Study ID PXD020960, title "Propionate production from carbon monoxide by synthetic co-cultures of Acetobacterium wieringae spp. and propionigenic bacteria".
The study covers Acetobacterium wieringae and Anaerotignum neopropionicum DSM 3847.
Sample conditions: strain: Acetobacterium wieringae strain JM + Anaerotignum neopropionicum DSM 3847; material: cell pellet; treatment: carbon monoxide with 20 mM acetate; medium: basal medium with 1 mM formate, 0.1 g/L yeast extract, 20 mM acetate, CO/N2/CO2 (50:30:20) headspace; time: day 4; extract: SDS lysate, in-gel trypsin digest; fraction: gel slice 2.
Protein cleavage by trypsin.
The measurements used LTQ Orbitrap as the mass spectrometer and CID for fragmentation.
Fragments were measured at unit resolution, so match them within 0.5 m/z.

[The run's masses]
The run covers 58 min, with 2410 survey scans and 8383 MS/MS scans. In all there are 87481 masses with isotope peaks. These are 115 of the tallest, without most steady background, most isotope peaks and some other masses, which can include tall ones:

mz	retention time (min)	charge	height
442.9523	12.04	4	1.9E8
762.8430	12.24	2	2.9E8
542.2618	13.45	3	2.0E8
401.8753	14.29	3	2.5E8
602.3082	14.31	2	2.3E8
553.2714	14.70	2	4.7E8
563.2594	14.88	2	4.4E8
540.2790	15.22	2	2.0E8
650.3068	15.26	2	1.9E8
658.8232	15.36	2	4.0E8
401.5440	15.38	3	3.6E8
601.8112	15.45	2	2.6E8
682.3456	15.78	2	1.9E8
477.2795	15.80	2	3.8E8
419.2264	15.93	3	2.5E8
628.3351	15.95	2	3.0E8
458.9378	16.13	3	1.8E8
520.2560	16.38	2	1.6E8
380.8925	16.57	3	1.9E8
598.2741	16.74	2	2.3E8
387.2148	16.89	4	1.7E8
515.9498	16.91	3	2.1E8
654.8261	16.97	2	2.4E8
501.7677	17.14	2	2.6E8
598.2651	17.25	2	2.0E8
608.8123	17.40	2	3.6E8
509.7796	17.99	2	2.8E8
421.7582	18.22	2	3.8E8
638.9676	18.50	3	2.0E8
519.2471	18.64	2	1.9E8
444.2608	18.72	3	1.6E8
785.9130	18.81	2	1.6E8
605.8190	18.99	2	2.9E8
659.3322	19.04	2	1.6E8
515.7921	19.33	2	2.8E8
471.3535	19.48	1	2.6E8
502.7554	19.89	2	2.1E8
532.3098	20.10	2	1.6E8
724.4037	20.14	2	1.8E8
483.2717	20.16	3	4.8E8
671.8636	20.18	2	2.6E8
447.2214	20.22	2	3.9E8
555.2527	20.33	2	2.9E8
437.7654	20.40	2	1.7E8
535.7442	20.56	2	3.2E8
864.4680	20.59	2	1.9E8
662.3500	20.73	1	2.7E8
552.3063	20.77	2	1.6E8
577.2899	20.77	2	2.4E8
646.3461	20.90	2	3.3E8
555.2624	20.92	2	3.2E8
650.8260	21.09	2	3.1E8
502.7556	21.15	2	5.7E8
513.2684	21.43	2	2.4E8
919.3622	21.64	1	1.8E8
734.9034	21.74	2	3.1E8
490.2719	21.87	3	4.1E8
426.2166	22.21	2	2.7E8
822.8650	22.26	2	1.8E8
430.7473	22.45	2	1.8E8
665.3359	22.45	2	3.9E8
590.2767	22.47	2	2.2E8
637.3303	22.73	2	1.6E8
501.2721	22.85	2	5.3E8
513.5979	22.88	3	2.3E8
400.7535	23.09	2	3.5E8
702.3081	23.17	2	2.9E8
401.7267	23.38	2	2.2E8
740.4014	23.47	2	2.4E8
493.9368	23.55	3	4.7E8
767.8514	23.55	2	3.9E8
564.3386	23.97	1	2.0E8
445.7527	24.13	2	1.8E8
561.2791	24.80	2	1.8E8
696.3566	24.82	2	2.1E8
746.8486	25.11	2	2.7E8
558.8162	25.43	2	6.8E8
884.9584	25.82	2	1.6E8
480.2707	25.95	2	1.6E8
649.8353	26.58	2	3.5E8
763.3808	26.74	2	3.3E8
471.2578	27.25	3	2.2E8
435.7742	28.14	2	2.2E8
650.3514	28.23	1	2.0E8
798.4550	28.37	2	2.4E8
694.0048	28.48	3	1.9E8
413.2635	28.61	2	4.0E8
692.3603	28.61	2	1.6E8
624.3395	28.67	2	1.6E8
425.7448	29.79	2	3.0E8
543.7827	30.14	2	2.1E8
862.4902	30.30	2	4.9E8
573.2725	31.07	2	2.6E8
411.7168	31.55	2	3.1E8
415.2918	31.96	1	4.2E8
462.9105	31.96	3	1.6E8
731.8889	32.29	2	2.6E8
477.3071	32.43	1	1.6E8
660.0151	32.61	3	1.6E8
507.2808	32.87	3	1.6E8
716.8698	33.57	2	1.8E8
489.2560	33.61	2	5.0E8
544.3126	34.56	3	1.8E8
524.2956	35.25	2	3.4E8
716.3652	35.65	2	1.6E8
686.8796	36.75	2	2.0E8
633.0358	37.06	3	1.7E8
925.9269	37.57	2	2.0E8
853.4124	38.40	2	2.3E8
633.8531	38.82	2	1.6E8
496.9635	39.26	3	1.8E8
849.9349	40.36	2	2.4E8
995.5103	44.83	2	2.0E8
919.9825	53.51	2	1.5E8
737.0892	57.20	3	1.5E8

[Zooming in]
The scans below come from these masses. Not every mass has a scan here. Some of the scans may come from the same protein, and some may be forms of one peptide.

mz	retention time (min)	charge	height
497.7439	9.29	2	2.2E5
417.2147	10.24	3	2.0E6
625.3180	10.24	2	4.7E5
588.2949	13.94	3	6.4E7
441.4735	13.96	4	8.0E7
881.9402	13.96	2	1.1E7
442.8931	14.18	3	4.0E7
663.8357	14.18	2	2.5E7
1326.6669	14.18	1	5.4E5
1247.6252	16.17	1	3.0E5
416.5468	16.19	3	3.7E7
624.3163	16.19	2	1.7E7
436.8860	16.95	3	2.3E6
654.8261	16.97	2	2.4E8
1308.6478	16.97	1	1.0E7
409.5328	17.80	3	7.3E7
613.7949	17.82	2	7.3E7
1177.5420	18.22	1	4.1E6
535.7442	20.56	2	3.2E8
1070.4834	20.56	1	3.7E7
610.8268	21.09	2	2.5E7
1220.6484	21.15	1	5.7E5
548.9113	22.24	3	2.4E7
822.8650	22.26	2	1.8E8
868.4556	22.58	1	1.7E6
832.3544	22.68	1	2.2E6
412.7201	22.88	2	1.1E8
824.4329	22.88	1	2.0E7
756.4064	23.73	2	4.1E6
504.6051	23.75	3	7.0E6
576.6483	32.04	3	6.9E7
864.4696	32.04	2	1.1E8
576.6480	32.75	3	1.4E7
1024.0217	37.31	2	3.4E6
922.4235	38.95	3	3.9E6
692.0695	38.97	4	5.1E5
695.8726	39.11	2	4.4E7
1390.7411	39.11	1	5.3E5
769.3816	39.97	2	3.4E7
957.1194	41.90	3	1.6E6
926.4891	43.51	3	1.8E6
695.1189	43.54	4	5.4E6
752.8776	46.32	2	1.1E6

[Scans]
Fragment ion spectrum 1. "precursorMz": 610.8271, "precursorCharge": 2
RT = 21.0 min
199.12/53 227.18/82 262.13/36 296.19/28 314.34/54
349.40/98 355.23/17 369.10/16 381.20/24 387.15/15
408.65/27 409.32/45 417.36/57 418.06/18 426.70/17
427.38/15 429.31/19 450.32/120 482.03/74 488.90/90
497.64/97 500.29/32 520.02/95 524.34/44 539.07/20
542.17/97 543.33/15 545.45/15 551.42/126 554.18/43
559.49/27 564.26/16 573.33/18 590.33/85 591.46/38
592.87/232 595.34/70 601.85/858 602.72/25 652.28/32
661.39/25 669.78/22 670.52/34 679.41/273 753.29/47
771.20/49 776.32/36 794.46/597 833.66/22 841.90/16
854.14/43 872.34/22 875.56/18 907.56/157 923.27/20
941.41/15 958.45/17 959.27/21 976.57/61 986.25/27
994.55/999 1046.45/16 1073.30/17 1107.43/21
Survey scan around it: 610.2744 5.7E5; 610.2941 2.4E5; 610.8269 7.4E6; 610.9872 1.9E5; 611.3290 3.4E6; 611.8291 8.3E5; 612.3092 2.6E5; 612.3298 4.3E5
Labelled peaks:
227.18,b2+
262.13,y2+
314.34,b3+
349.40,y3+
409.32,b4-H2O+
427.38,b4+
450.32,y4+
488.90,y10-H2O++
497.64,y10++
524.34,b5-H2O+
551.42,y5+
590.33,y6-H2O+
591.46,y6-H2O+ 13C
595.34,b6-H2O+
601.85,parent-H2O++
661.39,y7-H2O+
670.52,b7+
679.41,y7+
794.46,y8+
907.56,y9+
976.57,y10-H2O+
994.55,y10+
Best candidate: ILSLDAGTTSSR
How sure: secure, 99%
Protein: Glycerol kinase (glpK, A0A5D0WH57)

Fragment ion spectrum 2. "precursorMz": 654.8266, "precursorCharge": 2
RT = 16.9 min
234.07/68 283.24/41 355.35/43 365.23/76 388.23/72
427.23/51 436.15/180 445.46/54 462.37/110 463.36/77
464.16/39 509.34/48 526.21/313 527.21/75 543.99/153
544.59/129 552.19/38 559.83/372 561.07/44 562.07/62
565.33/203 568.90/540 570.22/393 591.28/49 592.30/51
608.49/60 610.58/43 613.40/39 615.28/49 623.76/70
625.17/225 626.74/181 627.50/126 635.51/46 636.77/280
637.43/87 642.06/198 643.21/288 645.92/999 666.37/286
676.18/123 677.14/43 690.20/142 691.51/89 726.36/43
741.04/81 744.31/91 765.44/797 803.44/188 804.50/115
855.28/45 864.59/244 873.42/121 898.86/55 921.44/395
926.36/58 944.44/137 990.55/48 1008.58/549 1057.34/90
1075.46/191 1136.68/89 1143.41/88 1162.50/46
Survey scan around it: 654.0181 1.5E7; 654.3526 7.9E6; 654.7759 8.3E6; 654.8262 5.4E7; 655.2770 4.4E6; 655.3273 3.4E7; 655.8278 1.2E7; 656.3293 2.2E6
Labelled peaks:
234.07,y2+
283.24,b3-H2O+
365.23,y3+
388.23,b4+
427.23,b5-H2O+
436.15,y4+
526.21,b6-H2O+
559.83,y11-H2O++
565.33,y5+
568.90,y11++
615.28,a7+
643.21,b7+
645.92,parent-H2O++
666.37,y6+
726.36,b8-H2O+
744.31,b8+
765.44,y7+
864.59,y8+
873.42,b9+
921.44,y9+
926.36,b10-H2O+
944.44,b10+
990.55,y10-H2O+
1008.58,y10+
1075.46,b11+
1136.68,y11+
1162.50,b12+
Best candidate: ATQSGVVTEAMSK
How sure: secure, 99%
Protein: Glycerol kinase (glpK, A0A5D0WH57)

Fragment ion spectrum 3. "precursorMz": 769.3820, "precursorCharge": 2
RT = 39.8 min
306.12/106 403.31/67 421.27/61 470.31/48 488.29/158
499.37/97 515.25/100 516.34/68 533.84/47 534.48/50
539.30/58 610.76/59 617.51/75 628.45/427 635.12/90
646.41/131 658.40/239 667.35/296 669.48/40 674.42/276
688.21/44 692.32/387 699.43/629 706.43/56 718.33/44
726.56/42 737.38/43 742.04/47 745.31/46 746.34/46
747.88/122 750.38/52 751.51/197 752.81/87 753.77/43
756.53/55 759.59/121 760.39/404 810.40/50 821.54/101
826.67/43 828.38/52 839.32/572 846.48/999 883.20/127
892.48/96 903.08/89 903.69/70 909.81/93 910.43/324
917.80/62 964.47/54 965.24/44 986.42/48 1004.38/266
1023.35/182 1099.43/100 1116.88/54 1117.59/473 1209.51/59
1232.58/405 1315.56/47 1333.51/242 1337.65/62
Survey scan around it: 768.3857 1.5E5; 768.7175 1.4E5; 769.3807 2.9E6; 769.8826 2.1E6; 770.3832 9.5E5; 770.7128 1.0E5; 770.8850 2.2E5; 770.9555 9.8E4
Labelled peaks:
306.12,y2+
421.27,y3+
515.25,b5+
628.45,b6+
635.12,y5+
667.35,b13++
669.48,y12++
692.32,y6+
699.43,b7+
760.39,parent-H2O++
828.38,b8-H2O+
839.32,y7+
846.48,b8+
892.48,y8-H2O+
910.43,y8+
986.42,b10-H2O+
1004.38,b10+
1117.59,b11+
1209.51,y11+
1232.58,b12+
1315.56,b13-H2O+
1337.65,y12+
Best candidate: AEKGELAFGTIDTW
How sure: secure, 99%
Protein: Glycerol kinase (glpK, A0A5D0WH57)

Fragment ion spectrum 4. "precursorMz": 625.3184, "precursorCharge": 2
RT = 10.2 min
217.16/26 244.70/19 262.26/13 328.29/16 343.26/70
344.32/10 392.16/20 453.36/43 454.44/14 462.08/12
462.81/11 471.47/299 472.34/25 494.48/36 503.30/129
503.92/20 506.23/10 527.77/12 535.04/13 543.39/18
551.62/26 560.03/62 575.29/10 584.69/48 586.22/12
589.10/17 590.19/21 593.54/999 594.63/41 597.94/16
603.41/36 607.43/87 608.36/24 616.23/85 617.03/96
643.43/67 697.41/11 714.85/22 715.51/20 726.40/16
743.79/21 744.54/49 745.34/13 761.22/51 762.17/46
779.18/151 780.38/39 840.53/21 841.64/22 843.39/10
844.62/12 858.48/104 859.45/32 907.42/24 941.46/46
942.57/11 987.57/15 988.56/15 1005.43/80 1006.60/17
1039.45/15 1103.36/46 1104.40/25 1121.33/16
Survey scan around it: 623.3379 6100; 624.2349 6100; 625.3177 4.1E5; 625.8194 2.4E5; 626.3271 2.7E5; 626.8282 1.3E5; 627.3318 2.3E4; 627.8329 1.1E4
Labelled peaks:
217.16,a2+
343.26,y3+
392.16,b3+
453.36,y4-H2O+
454.44,y4-H2O+ 13C
471.47,y4+
472.34,y4+ 13C
503.30,y9++
560.03,y10++
590.19,b5-NH3+
607.43,b5+
608.36,b5+ 13C
616.23,parent-H2O++
643.43,y6+
744.54,y7+
745.34,y7+ 13C
761.22,b7-H2O+
779.18,b7+
840.53,y8-H2O+
858.48,y8+
859.45,y8+ 13C
907.42,b8+
1005.43,y9+
1006.60,y9+ 13C
1103.36,b10+
1104.40,b10+ 13C
Best candidate: MLM[Oxidation]NTGDKPVK
How sure: secure, 99%
Protein: Glycerol kinase (glpK, A0A5D0WH57)

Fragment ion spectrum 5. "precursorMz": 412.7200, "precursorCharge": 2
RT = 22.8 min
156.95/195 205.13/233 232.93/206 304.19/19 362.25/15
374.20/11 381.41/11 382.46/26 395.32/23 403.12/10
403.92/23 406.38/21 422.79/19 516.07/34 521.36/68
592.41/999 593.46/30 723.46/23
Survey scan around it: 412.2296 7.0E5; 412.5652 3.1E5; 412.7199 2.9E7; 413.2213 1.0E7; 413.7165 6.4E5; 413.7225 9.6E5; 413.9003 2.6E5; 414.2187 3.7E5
Labelled peaks:
205.13,a2+
304.19,b3+
374.20,y3+
403.92,parent-H2O++
521.36,y4+
592.41,y5+
593.46,y5+ 13C
723.46,y6+
Best candidate: TMAFNIK
How sure: secure, 99%
Protein: Glycerol kinase (glpK, A0A5D0WH57)

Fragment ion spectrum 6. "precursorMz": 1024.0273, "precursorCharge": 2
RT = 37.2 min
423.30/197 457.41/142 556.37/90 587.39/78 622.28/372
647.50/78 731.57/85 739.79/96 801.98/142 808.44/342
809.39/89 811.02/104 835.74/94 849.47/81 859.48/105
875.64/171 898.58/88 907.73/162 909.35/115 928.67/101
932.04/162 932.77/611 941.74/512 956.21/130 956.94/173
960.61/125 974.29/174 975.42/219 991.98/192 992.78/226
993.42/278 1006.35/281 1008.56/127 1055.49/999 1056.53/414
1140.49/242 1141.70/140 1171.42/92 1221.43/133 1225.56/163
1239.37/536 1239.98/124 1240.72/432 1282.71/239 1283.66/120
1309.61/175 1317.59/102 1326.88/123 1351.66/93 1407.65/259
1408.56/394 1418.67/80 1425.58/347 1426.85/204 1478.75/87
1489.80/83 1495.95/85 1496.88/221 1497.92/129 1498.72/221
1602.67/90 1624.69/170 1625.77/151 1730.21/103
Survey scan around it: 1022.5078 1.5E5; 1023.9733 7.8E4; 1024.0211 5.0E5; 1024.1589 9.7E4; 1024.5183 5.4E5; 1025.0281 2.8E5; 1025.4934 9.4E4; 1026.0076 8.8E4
Labelled peaks:
423.30,y3+
622.28,y5+
801.98,y14++
808.44,y7+
809.39,y7+ 13C
875.64,y15++
898.58,b8+
932.04,y16++
941.74,b17++
1140.49,b10+
1239.37,b11+
1309.61,b12-NH3+
1351.66,y12+
1407.65,b13-H2O+
1425.58,b13+
1478.75,b14-H2O+
1496.88,b14+
1497.92,b14+ 13C
1602.67,y14+
1624.69,b15+
1625.77,b15+ 13C
Best candidate: AILFNHDSEIVSVAQKEF
How sure: secure, 99%
Protein: Glycerol kinase (glpK, A0A5D0WH57)

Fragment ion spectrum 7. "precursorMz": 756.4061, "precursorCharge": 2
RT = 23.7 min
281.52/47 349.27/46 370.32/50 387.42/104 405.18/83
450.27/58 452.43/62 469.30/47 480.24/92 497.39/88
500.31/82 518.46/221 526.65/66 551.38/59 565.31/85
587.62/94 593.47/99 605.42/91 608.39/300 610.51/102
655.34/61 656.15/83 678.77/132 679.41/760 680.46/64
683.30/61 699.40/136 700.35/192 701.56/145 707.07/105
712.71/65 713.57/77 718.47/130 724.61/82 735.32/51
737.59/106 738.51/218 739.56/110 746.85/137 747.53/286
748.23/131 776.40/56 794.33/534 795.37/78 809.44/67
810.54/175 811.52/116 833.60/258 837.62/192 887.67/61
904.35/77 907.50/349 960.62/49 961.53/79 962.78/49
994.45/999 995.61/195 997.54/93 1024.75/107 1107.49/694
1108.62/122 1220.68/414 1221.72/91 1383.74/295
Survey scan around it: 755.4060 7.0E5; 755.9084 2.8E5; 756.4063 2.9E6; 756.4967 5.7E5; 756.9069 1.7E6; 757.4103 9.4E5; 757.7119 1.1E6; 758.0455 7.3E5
Against scan 1, the neutral mass is about 291.16 Da heavier. Recurring here: scan 1's y3+, y4+, y5+, y7+, y8+, y9+ and y10+. Shifted by that mass: scan 1's b2+ to 518.46 (b4+ here), b3+ to 605.42 (b5+ here), b4+ to 718.47 (b6+ here), b7+ to 961.53 (b9+ here).
Labelled peaks:
349.27,y3+
387.42,b3-H2O+
405.18,b3+
450.27,y4+
500.31,b4-H2O+
518.46,b4+
551.38,y5+
605.42,b5+
608.39,y6+
679.41,y7+
680.46,y7+ 13C
700.35,b6-H2O+
718.47,b6+
747.53,parent-H2O++
776.40,y8-H2O+
794.33,y8+
795.37,y8+ 13C
833.60,b7+
887.67,b8-NH3+
904.35,b8+
907.50,y9+
961.53,b9+
994.45,y10+
995.61,y10+ 13C
1107.49,y11+
1108.62,y11+ 13C
1220.68,y12+
1221.72,y12+ 13C
1383.74,y13+
Best candidate: KYILSLDAGTTSSR
How sure: secure, 99%
Protein: Glycerol kinase (glpK, A0A5D0WH57)

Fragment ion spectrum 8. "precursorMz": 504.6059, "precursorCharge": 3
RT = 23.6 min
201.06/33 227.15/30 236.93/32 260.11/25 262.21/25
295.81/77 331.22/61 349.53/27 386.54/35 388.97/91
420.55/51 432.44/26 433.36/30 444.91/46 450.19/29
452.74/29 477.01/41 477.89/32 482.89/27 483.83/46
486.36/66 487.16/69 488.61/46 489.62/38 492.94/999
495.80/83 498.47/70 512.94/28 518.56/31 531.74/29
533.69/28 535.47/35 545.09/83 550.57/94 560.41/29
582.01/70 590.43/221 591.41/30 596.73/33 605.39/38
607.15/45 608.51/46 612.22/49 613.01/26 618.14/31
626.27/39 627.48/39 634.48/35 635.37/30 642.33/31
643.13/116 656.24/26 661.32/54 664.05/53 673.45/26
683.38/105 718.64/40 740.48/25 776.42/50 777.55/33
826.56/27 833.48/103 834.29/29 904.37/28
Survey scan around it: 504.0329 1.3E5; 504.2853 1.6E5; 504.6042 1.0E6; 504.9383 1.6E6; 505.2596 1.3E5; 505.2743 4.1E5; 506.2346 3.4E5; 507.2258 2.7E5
The same neutral mass as scan 7, at another charge and at about the same time. The peaks in common include that scan's b5+, b7+, b8+ and y4+.
Labelled peaks:
262.21,y2+
388.97,y8-H2O++
450.19,y4+
590.43,y6-H2O+
591.41,y6-H2O+ 13C
605.39,b5+
683.38,y13-H2O++
833.48,b7+
834.29,b7+ 13C
904.37,b8+
Best candidate: KYILSLDAGTTSSR
How sure: secure, 99%
Protein: Glycerol kinase (glpK, A0A5D0WH57)

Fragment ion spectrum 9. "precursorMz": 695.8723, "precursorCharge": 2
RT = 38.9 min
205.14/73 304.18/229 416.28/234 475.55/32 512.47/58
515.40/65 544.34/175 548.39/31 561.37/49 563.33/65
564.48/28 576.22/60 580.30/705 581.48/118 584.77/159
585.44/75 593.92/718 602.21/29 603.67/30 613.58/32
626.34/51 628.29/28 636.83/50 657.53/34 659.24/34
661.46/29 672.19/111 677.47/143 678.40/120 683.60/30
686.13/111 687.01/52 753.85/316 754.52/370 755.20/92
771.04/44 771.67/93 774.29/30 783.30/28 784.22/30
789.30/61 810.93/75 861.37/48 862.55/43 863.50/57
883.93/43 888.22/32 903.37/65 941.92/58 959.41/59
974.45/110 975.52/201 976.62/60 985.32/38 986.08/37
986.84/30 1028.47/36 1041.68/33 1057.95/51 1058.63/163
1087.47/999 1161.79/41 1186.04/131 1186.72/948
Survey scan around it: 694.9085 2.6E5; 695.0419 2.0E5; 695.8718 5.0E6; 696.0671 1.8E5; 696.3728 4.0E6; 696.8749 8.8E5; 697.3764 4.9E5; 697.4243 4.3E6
Labelled peaks:
205.14,y1+
304.18,y2+
416.28,b4+
544.34,b10++
593.92,b11++
602.21,y5+
626.34,b6+
789.30,b7+
861.37,y7-NH3+
903.37,b8+
974.45,b9+
975.52,y8+
976.62,y8+ 13C
1087.47,b10+
1186.72,b11+
Best candidate: KTGEPIYNAIVW
How sure: secure, 99%
Protein: Glycerol kinase (glpK, A0A5D0WH57)

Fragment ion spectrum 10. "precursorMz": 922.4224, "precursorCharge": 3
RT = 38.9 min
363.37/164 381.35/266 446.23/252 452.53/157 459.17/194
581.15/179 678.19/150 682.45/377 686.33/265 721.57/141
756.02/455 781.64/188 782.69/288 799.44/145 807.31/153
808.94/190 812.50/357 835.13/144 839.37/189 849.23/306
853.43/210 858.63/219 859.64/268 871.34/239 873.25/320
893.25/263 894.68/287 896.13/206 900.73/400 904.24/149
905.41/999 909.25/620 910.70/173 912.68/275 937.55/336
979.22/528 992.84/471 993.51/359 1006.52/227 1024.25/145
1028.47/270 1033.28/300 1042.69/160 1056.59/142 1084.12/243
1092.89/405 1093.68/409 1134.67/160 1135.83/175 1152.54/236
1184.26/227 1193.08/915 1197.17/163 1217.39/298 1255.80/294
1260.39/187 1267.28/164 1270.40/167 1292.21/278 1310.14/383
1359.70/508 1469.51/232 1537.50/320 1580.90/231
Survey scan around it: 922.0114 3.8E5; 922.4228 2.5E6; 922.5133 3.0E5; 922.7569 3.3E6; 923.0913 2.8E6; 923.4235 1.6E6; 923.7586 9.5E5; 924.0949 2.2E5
Labelled peaks:
363.37,y3-H2O+
381.35,y3+
452.53,y4+
581.15,y5+
682.45,y6+
721.57,b12++
756.02,y14++
781.64,y7+
807.31,b14++
812.50,y15++
871.34,b15++
937.55,y9+
992.84,b18++
1006.52,y10-H2O+
1042.69,b19++
1084.12,b20-H2O++
1092.89,b20++
1134.67,y11-H2O+
1152.54,y11+
1184.26,b22-H2O++
1193.08,b22++
1217.39,y22-H2O++
1255.80,b11+
1310.14,b24++
Best candidate: AGWVEHDAM[Oxidation]EIWATQSGVVTEAM[Oxidation]SK
How sure: secure, 98%
Protein: Glycerol kinase (glpK, A0A5D0WH57)

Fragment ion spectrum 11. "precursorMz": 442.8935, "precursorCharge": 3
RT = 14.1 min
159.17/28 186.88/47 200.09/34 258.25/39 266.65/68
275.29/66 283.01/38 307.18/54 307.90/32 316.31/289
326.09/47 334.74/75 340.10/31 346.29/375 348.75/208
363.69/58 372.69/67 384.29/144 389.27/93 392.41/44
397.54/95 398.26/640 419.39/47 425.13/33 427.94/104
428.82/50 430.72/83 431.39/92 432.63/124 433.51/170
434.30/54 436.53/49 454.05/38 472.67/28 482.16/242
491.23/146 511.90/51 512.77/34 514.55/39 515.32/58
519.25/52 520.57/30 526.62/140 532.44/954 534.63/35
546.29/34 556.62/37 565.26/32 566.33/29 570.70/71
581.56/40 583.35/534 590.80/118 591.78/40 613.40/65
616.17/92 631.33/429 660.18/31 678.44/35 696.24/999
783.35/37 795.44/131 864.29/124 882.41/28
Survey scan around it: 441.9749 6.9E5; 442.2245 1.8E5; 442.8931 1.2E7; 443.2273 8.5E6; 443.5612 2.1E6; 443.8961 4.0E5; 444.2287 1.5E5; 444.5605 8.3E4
Labelled peaks:
275.29,y2+
316.31,y6++
346.29,y3+
348.75,b6++
389.27,b7-H2O++
398.26,b7++
491.23,b9++
526.62,b10++
532.44,y5+
565.26,b5-H2O+
583.35,b5+
590.80,b11++
631.33,y6+
696.24,b6+
795.44,b7+
882.41,b8+
Best candidate: NHDSEIVSVAQK
How sure: secure, 99%
Protein: Glycerol kinase (glpK, A0A5D0WH57)

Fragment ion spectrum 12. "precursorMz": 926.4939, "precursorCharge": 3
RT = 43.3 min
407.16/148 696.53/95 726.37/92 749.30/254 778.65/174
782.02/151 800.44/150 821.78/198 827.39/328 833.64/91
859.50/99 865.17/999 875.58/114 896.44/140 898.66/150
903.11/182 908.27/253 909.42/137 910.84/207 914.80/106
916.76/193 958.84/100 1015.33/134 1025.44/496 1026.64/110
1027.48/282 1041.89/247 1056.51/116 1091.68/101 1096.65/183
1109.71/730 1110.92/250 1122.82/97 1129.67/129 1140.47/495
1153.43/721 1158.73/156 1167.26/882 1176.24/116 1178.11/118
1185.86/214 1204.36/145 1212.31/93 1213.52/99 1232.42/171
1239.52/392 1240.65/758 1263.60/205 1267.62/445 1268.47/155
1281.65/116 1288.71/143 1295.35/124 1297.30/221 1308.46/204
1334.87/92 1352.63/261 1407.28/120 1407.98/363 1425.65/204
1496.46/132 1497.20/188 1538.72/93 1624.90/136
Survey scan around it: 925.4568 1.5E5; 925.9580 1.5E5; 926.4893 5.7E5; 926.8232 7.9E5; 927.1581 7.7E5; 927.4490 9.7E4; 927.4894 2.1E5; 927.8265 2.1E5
Compared with scan 6, the neutral mass is about 730.42 Da heavier. The peaks in common include scan 6's b10+, b11+ and b13+. Moved by the same mass, divided by the ion's charge: that scan's y3+ to 1153.43 (y9+ here), y5+ to 1352.63 (y11+ here), y7+ to 1538.72 (y13+ here), y14++ to 1167.26 (y20++ here), y15++ to 1240.65 (y21++ here).
Labelled peaks:
407.16,y3+
726.37,y12++
749.30,y6+
778.65,y20+++
827.39,y21+++
865.17,y22+++
896.44,y7+
1025.44,y8+
1027.48,b9+
1041.89,y18++
1056.51,b19-H2O++
1109.71,y19++
1129.67,b20++
1140.47,b10+
1153.43,y9+
1167.26,y20++
1239.52,b11+
1240.65,y21++
1263.60,y10-H2O+
1267.62,b22++
1281.65,y10+
1297.30,y22++
1352.63,y11+
1425.65,b13+
1538.72,y13+
Best candidate: AILFNHDSEIVSVAQKEFTQIYPK
How sure: secure, 99%
Protein: Glycerol kinase (glpK, A0A5D0WH57)

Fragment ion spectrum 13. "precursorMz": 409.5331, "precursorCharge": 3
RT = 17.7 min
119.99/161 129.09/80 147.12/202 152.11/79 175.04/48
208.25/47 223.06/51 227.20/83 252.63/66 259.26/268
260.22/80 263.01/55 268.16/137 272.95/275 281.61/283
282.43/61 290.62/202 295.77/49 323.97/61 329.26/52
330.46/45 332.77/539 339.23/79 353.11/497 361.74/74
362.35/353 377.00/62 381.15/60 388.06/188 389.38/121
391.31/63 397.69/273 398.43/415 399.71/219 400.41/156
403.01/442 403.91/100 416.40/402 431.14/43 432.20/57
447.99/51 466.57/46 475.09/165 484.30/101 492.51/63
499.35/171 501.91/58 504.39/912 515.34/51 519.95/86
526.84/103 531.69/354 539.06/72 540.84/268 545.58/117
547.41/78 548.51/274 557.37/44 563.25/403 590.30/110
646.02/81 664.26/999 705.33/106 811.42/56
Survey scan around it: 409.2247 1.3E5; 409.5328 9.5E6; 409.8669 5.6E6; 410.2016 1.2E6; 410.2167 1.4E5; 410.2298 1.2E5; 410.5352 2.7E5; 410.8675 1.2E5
Labelled peaks:
119.99,Imm-F
129.09,a1+ or y1-H2O+
147.12,y1+
252.63,y4++
260.22,y2+
329.26,b3+
332.77,y5++
362.35,b6++
389.38,y3+
484.30,b8++
504.39,y4+
526.84,y9-H2O++
540.84,b9++
563.25,b5+
664.26,y5+
705.33,b6-H2O+
811.42,y6+
Best candidate: RTASFC[Carbamidomethyl]DELK
How sure: secure, 99%
Protein: Glycerol kinase (glpK, A0A5D0WH57)

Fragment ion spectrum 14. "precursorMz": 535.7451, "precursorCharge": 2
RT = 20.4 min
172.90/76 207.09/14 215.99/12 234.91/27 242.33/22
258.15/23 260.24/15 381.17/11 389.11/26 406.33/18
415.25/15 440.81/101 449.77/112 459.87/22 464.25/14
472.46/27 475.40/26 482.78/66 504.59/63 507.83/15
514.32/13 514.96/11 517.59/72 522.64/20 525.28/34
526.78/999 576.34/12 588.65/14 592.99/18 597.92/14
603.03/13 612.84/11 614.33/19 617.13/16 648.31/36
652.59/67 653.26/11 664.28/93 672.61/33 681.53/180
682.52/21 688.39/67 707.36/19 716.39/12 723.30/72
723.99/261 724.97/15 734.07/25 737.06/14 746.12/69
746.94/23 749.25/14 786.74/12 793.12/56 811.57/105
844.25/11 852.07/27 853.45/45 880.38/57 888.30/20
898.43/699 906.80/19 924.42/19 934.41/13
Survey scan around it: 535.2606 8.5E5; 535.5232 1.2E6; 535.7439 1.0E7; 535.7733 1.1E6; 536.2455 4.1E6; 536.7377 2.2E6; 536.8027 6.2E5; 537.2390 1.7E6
Labelled peaks:
440.81,y7-H2O++
449.77,y7++
526.78,parent-H2O++
664.28,y5+ or b6-H2O+
811.57,y6+
880.38,y7-H2O+
898.43,y7+
Best candidate: TASFC[Carbamidomethyl]DELK
How sure: secure, 99%
Protein: Glycerol kinase (glpK, A0A5D0WH57)

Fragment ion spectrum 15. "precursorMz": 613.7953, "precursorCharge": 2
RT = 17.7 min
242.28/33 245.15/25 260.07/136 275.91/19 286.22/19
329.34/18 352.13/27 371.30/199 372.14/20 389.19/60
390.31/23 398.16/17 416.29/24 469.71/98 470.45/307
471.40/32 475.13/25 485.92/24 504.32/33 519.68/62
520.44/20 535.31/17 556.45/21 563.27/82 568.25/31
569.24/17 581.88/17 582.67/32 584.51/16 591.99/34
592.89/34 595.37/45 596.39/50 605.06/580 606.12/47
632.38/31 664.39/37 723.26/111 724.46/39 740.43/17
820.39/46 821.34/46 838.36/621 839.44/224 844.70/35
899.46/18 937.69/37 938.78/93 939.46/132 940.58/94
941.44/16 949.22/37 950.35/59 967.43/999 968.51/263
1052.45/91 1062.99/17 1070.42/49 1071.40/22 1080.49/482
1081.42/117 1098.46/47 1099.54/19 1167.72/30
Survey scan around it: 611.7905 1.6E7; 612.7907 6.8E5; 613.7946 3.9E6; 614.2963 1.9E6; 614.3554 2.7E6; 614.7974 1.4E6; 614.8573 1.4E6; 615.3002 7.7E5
Same neutral mass as scan 13, at another charge and at about the same time. Shared peaks include that scan's b5+, y2+, y3+, y4+ and y5+.
Labelled peaks:
260.07,y2+
389.19,y3+
390.31,y3+ 13C
398.16,b4-H2O+
416.29,b4+
504.32,y4+
563.27,b5+
605.06,parent-H2O++
664.39,y5+
723.26,b6+
724.46,b6+ 13C
820.39,b7-H2O+
821.34,b7-NH3+
838.36,b7+
839.44,b7+ 13C
939.46,a8+
950.35,b8-NH3+
967.43,b8+
968.51,b8+ 13C
1052.45,y9-H2O+ or a9+
1070.42,y9+
1071.40,y9+ 13C
1080.49,b9+
1081.42,b9+ 13C
Best candidate: RTASFC[Carbamidomethyl]DELK
How sure: secure, 99%
Protein: Glycerol kinase (glpK, A0A5D0WH57)

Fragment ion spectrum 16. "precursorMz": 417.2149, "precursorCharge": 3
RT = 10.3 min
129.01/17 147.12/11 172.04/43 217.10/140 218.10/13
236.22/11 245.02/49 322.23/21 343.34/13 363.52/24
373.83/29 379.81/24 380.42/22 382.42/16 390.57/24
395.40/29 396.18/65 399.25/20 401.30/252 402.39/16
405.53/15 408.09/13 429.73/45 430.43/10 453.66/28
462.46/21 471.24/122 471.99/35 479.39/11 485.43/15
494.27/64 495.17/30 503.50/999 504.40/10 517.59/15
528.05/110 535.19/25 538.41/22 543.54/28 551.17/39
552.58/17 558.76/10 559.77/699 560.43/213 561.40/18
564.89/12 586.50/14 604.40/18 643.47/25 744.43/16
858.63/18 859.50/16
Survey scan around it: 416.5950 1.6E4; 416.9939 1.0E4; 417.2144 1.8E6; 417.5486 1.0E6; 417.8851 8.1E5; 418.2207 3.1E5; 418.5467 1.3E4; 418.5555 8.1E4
Same neutral mass as scan 4, in a different charge state and at about the same time. The peaks in common include scan 4's y4+, y6+, y9++ and y10++.
Labelled peaks:
172.04,y3++
217.10,a2+
245.02,b2+
322.23,y6++
429.73,y8++
471.24,y4+
503.50,y9++
559.77,y10++
643.47,y6+
Best candidate: MLM[Oxidation]NTGDKPVK
How sure: secure, 99%
Protein: Glycerol kinase (glpK, A0A5D0WH57)

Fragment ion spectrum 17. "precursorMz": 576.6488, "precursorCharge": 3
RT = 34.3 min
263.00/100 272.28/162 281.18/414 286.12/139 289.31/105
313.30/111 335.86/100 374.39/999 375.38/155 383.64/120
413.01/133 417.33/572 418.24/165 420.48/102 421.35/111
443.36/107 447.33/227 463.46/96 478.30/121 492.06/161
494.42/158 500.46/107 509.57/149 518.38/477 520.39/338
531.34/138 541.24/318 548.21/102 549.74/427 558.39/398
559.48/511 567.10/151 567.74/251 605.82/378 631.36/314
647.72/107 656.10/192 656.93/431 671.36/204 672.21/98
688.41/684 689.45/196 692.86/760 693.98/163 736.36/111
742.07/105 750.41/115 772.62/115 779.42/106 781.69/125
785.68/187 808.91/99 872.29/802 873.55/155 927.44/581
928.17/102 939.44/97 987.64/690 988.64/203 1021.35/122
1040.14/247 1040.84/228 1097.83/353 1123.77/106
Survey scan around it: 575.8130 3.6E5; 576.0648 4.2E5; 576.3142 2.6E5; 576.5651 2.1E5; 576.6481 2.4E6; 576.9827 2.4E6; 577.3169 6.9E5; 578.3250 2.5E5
Labelled peaks:
417.33,y3+
418.24,y3+ 13C
518.38,y4+
549.74,b12++
605.82,b13++
631.36,y5+
671.36,y6-NH3+
688.41,y6+
689.45,y6+ 13C
779.42,y15++
872.29,y8+
927.44,b10+
Best candidate: IGATAEEIAAIGITNQR
How sure: secure, 99%
Protein: Glycerol kinase (glpK, A0A5D0WH57)

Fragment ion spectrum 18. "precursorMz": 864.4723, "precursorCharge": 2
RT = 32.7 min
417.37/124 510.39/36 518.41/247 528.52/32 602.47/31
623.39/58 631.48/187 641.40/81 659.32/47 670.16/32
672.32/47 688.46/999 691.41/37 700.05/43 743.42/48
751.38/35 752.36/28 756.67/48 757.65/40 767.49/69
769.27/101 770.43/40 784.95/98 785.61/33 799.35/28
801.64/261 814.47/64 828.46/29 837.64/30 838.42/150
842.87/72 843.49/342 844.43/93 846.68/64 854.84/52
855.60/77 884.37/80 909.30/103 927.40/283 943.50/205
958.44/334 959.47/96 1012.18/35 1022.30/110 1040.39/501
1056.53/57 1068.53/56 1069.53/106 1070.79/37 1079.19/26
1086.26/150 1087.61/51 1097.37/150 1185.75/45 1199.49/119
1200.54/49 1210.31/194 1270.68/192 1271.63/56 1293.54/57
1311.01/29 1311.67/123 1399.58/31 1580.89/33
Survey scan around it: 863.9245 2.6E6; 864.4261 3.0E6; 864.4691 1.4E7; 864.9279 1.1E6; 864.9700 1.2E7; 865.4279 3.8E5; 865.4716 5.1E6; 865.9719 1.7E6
The same neutral mass as scan 17, at another charge, but 2 min earlier. Shared peaks include that scan's b10+, y3+, y4+, y5+ and y6+.
Labelled peaks:
417.37,y3+
518.41,y4+
631.48,y5+
672.32,b7+
688.46,y6+
767.49,b8-H2O+
801.64,y7+
828.46,a9+
838.42,b9-H2O+
909.30,b10-H2O+
927.40,b10+
943.50,y9+
1040.39,b11+
1056.53,y10+
1069.53,a12+
1097.37,b12+
1185.75,y11+
1293.54,b14-H2O+
1311.67,b14+
Best candidate: IGATAEEIAAIGITNQR
How sure: secure, 99%
Protein: Glycerol kinase (glpK, A0A5D0WH57)

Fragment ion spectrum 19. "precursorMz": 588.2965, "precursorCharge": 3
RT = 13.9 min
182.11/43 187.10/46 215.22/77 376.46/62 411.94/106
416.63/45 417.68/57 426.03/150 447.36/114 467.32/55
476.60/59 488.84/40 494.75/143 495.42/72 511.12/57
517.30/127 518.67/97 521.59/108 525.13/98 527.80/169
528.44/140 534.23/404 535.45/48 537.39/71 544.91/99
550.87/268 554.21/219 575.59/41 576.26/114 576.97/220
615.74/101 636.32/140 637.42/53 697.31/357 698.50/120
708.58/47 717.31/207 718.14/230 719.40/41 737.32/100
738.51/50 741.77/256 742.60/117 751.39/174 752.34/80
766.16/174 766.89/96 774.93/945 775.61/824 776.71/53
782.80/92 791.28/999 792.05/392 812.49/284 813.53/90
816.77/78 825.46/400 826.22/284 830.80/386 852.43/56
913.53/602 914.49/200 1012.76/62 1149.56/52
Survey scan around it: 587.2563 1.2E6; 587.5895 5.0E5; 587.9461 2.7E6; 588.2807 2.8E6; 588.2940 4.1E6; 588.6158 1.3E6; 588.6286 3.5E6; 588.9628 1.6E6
Labelled peaks:
187.10,a2+
215.22,b2+
426.03,b8++
447.36,y4+
467.32,b9-H2O++
517.30,y5-NH3+ or y14+++
534.23,y5+
550.87,y15+++
615.74,y11-H2O++ or b11++
697.31,y6+
698.50,y6+ 13C
717.31,y13++
751.39,b7+ or b14++
774.93,y14++
812.49,y7+
813.53,y7+ 13C
825.46,y15++
913.53,y8+
914.49,y8+ 13C
1149.56,y10+
Best candidate: LTDGKVHVTDYSNASR
How sure: secure, 99%
Protein: Glycerol kinase (glpK, A0A5D0WH57)

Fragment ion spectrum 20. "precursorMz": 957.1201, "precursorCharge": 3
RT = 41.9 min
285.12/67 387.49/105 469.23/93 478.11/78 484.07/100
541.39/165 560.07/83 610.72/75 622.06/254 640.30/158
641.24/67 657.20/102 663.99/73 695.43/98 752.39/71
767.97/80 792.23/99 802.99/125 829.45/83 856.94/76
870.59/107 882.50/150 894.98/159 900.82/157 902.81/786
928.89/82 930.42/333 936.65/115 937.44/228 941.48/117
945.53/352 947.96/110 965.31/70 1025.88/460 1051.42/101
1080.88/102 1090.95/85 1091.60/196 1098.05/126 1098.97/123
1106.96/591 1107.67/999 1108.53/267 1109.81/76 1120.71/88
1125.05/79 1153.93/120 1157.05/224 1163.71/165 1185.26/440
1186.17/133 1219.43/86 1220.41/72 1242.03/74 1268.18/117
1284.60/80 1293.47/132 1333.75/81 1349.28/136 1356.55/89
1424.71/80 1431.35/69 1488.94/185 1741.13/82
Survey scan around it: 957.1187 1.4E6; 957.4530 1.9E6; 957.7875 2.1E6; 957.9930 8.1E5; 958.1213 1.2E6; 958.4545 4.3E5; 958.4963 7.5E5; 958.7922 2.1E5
Labelled peaks:
387.49,b4+
541.39,b6-NH3+
610.72,y10++
695.43,y12++
900.82,y24+++
902.81,y16++
1025.88,y18++
1091.60,y8+
1106.96,y19++
1157.05,y20++
1163.71,b11+
1185.26,y21++
1219.43,y10+
1220.41,y10+ 13C
1242.03,y22++
1488.94,y13+
Best candidate: VADTNGVYM[Oxidation]VPAFVGLGAPHWDM[Oxidation]YAR
How sure: probable, 90%
Protein: Glycerol kinase (glpK, A0A5D0WH57)

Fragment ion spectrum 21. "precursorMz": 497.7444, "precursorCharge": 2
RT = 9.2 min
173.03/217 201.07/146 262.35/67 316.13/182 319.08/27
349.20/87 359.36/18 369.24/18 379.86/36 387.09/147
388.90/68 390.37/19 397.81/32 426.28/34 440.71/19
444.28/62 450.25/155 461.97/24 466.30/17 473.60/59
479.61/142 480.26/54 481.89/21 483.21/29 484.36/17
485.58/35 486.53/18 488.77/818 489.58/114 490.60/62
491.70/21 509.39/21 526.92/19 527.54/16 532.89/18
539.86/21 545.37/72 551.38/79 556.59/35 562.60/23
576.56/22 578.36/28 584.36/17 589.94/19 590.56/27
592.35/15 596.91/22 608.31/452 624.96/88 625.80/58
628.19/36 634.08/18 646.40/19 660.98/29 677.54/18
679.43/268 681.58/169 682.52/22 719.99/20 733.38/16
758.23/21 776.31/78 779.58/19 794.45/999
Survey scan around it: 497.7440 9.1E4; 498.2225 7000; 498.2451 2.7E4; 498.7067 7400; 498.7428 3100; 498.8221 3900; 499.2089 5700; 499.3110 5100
Against scan 1, the neutral mass is about 226.17 Da lighter. The peaks in common include scan 1's y2+, y3+, y4+, y5+, y7+ and y8+. Moved by the same mass: scan 1's b4+ to 201.07 (b2+ here), b7+ to 444.28 (b5+ here).
Labelled peaks:
173.03,a2+
201.07,b2+
262.35,y2+
316.13,b3+
349.20,y3+
387.09,b4+
426.28,b5-H2O+
444.28,b5+
450.25,y4+
488.77,parent-H2O++
545.37,b6+
551.38,y5+
608.31,y6+
679.43,y7+
776.31,y8-H2O+
794.45,y8+
Best candidate: SLDAGTTSSR
How sure: secure, 99%
Protein: Glycerol kinase (glpK, A0A5D0WH57)

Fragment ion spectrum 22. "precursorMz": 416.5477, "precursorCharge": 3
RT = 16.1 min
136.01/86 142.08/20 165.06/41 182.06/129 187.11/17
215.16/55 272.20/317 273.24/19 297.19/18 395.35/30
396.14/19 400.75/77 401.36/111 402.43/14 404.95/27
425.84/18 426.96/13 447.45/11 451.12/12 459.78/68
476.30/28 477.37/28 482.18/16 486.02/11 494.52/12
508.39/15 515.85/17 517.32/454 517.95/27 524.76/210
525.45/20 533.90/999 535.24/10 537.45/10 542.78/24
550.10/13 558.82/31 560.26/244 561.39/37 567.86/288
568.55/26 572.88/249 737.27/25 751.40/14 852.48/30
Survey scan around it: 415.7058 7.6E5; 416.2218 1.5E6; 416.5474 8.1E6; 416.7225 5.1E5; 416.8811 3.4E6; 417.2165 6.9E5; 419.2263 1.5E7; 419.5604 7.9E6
Compared with scan 19, the neutral mass is about 515.25 Da lighter. Shared peaks include scan 19's b2+. Moved by the same mass, divided by the ion's charge: that scan's y6+ to 182.06 (y1+ here), y13++ to 459.78 (y8++ here), y14++ to 517.32 (y9++ here), y15++ to 567.86 (y10++ here).
Labelled peaks:
136.01,Imm-Y
182.06,y1+
215.16,b2+
459.78,y8++
476.30,b9++
517.32,y9++
524.76,b10-H2O++
533.90,b10++
558.82,y10-H2O++
567.86,y10++
Best candidate: LTDGKVHVTDY
How sure: secure, 99%
Protein: Glycerol kinase (glpK, A0A5D0WH57)

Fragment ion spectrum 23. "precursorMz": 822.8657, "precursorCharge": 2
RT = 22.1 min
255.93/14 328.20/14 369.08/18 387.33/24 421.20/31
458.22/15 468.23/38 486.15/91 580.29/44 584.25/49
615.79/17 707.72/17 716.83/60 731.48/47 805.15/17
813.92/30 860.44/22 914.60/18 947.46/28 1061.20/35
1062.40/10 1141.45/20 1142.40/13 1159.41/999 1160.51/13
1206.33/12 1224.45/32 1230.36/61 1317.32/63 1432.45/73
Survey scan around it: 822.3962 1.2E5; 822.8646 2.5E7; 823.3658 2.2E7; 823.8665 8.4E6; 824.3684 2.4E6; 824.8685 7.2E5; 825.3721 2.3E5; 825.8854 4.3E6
Labelled peaks:
328.20,b3+
387.33,a4+
421.20,y3+
468.23,b5-H2O+
486.15,b5+
580.29,y9++
584.25,y4+
716.83,y12++
731.48,y5+
813.92,parent-H2O++
860.44,y6+
947.46,y7+
1061.20,b10+
1159.41,y9+
1160.51,y9+ 13C
1224.45,b11+
1230.36,y10+
1317.32,y11+
1432.45,y12+
Best candidate: LVDSAPDSEFYC[Carbamidomethyl]NK
How sure: secure, 99%
Protein: Glycerol kinase (glpK, A0A5D0WH57)

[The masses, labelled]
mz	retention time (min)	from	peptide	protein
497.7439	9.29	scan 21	SLDAGTTSSR	glpK
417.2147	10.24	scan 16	MLM[Oxidation]NTGDKPVK	glpK
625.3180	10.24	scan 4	MLM[Oxidation]NTGDKPVK	glpK
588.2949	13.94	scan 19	LTDGKVHVTDYSNASR	glpK
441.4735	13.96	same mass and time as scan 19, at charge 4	LTDGKVHVTDYSNASR	glpK
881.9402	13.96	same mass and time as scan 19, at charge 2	LTDGKVHVTDYSNASR	glpK
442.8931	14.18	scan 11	NHDSEIVSVAQK	glpK
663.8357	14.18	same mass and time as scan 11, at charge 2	NHDSEIVSVAQK	glpK
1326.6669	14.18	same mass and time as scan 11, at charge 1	NHDSEIVSVAQK	glpK
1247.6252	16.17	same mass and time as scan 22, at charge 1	LTDGKVHVTDY	glpK
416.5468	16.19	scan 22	LTDGKVHVTDY	glpK
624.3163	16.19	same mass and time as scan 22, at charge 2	LTDGKVHVTDY	glpK
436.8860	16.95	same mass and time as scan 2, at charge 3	ATQSGVVTEAMSK	glpK
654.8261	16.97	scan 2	ATQSGVVTEAMSK	glpK
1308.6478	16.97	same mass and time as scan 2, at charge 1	ATQSGVVTEAMSK	glpK
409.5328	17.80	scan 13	RTASFC[Carbamidomethyl]DELK	glpK
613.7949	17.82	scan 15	RTASFC[Carbamidomethyl]DELK	glpK
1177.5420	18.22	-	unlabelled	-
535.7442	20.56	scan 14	TASFC[Carbamidomethyl]DELK	glpK
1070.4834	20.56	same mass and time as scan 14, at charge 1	TASFC[Carbamidomethyl]DELK	glpK
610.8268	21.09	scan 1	ILSLDAGTTSSR	glpK
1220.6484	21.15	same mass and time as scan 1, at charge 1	ILSLDAGTTSSR	glpK
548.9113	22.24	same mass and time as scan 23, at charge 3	LVDSAPDSEFYC[Carbamidomethyl]NK	glpK
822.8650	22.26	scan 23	LVDSAPDSEFYC[Carbamidomethyl]NK	glpK
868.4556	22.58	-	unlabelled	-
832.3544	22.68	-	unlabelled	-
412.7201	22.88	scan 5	TMAFNIK	glpK
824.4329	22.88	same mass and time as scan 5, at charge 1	TMAFNIK	glpK
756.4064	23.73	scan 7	KYILSLDAGTTSSR	glpK
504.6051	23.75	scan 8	KYILSLDAGTTSSR	glpK
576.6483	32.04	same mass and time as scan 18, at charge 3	IGATAEEIAAIGITNQR	glpK
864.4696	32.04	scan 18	IGATAEEIAAIGITNQR	glpK
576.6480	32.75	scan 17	IGATAEEIAAIGITNQR	glpK
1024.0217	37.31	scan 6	AILFNHDSEIVSVAQKEF	glpK
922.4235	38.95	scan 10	AGWVEHDAM[Oxidation]EIWATQSGVVTEAM[Oxidation]SK	glpK
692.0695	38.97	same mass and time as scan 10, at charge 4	AGWVEHDAM[Oxidation]EIWATQSGVVTEAM[Oxidation]SK	glpK
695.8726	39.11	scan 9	KTGEPIYNAIVW	glpK
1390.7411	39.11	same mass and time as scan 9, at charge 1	KTGEPIYNAIVW	glpK
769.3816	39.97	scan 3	AEKGELAFGTIDTW	glpK
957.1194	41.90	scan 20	VADTNGVYM[Oxidation]VPAFVGLGAPHWDM[Oxidation]YAR	glpK
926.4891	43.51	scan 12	AILFNHDSEIVSVAQKEFTQIYPK	glpK
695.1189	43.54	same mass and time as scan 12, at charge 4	AILFNHDSEIVSVAQKEFTQIYPK	glpK
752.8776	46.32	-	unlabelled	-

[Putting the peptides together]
- Scans 1, 2, 3, 4, 5, 6, 7, 8, 9, 10, 11, 12, 13, 14, 15, 16, 17, 18, 19, 20, 21, 22 and 23: 19 peptides of Glycerol kinase (glpK, A0A5D0WH57). These scans cover residues 3-82, 91-102, 106-115, 154-167, 172-194, 267-277 and 318-357 of its 496 residues.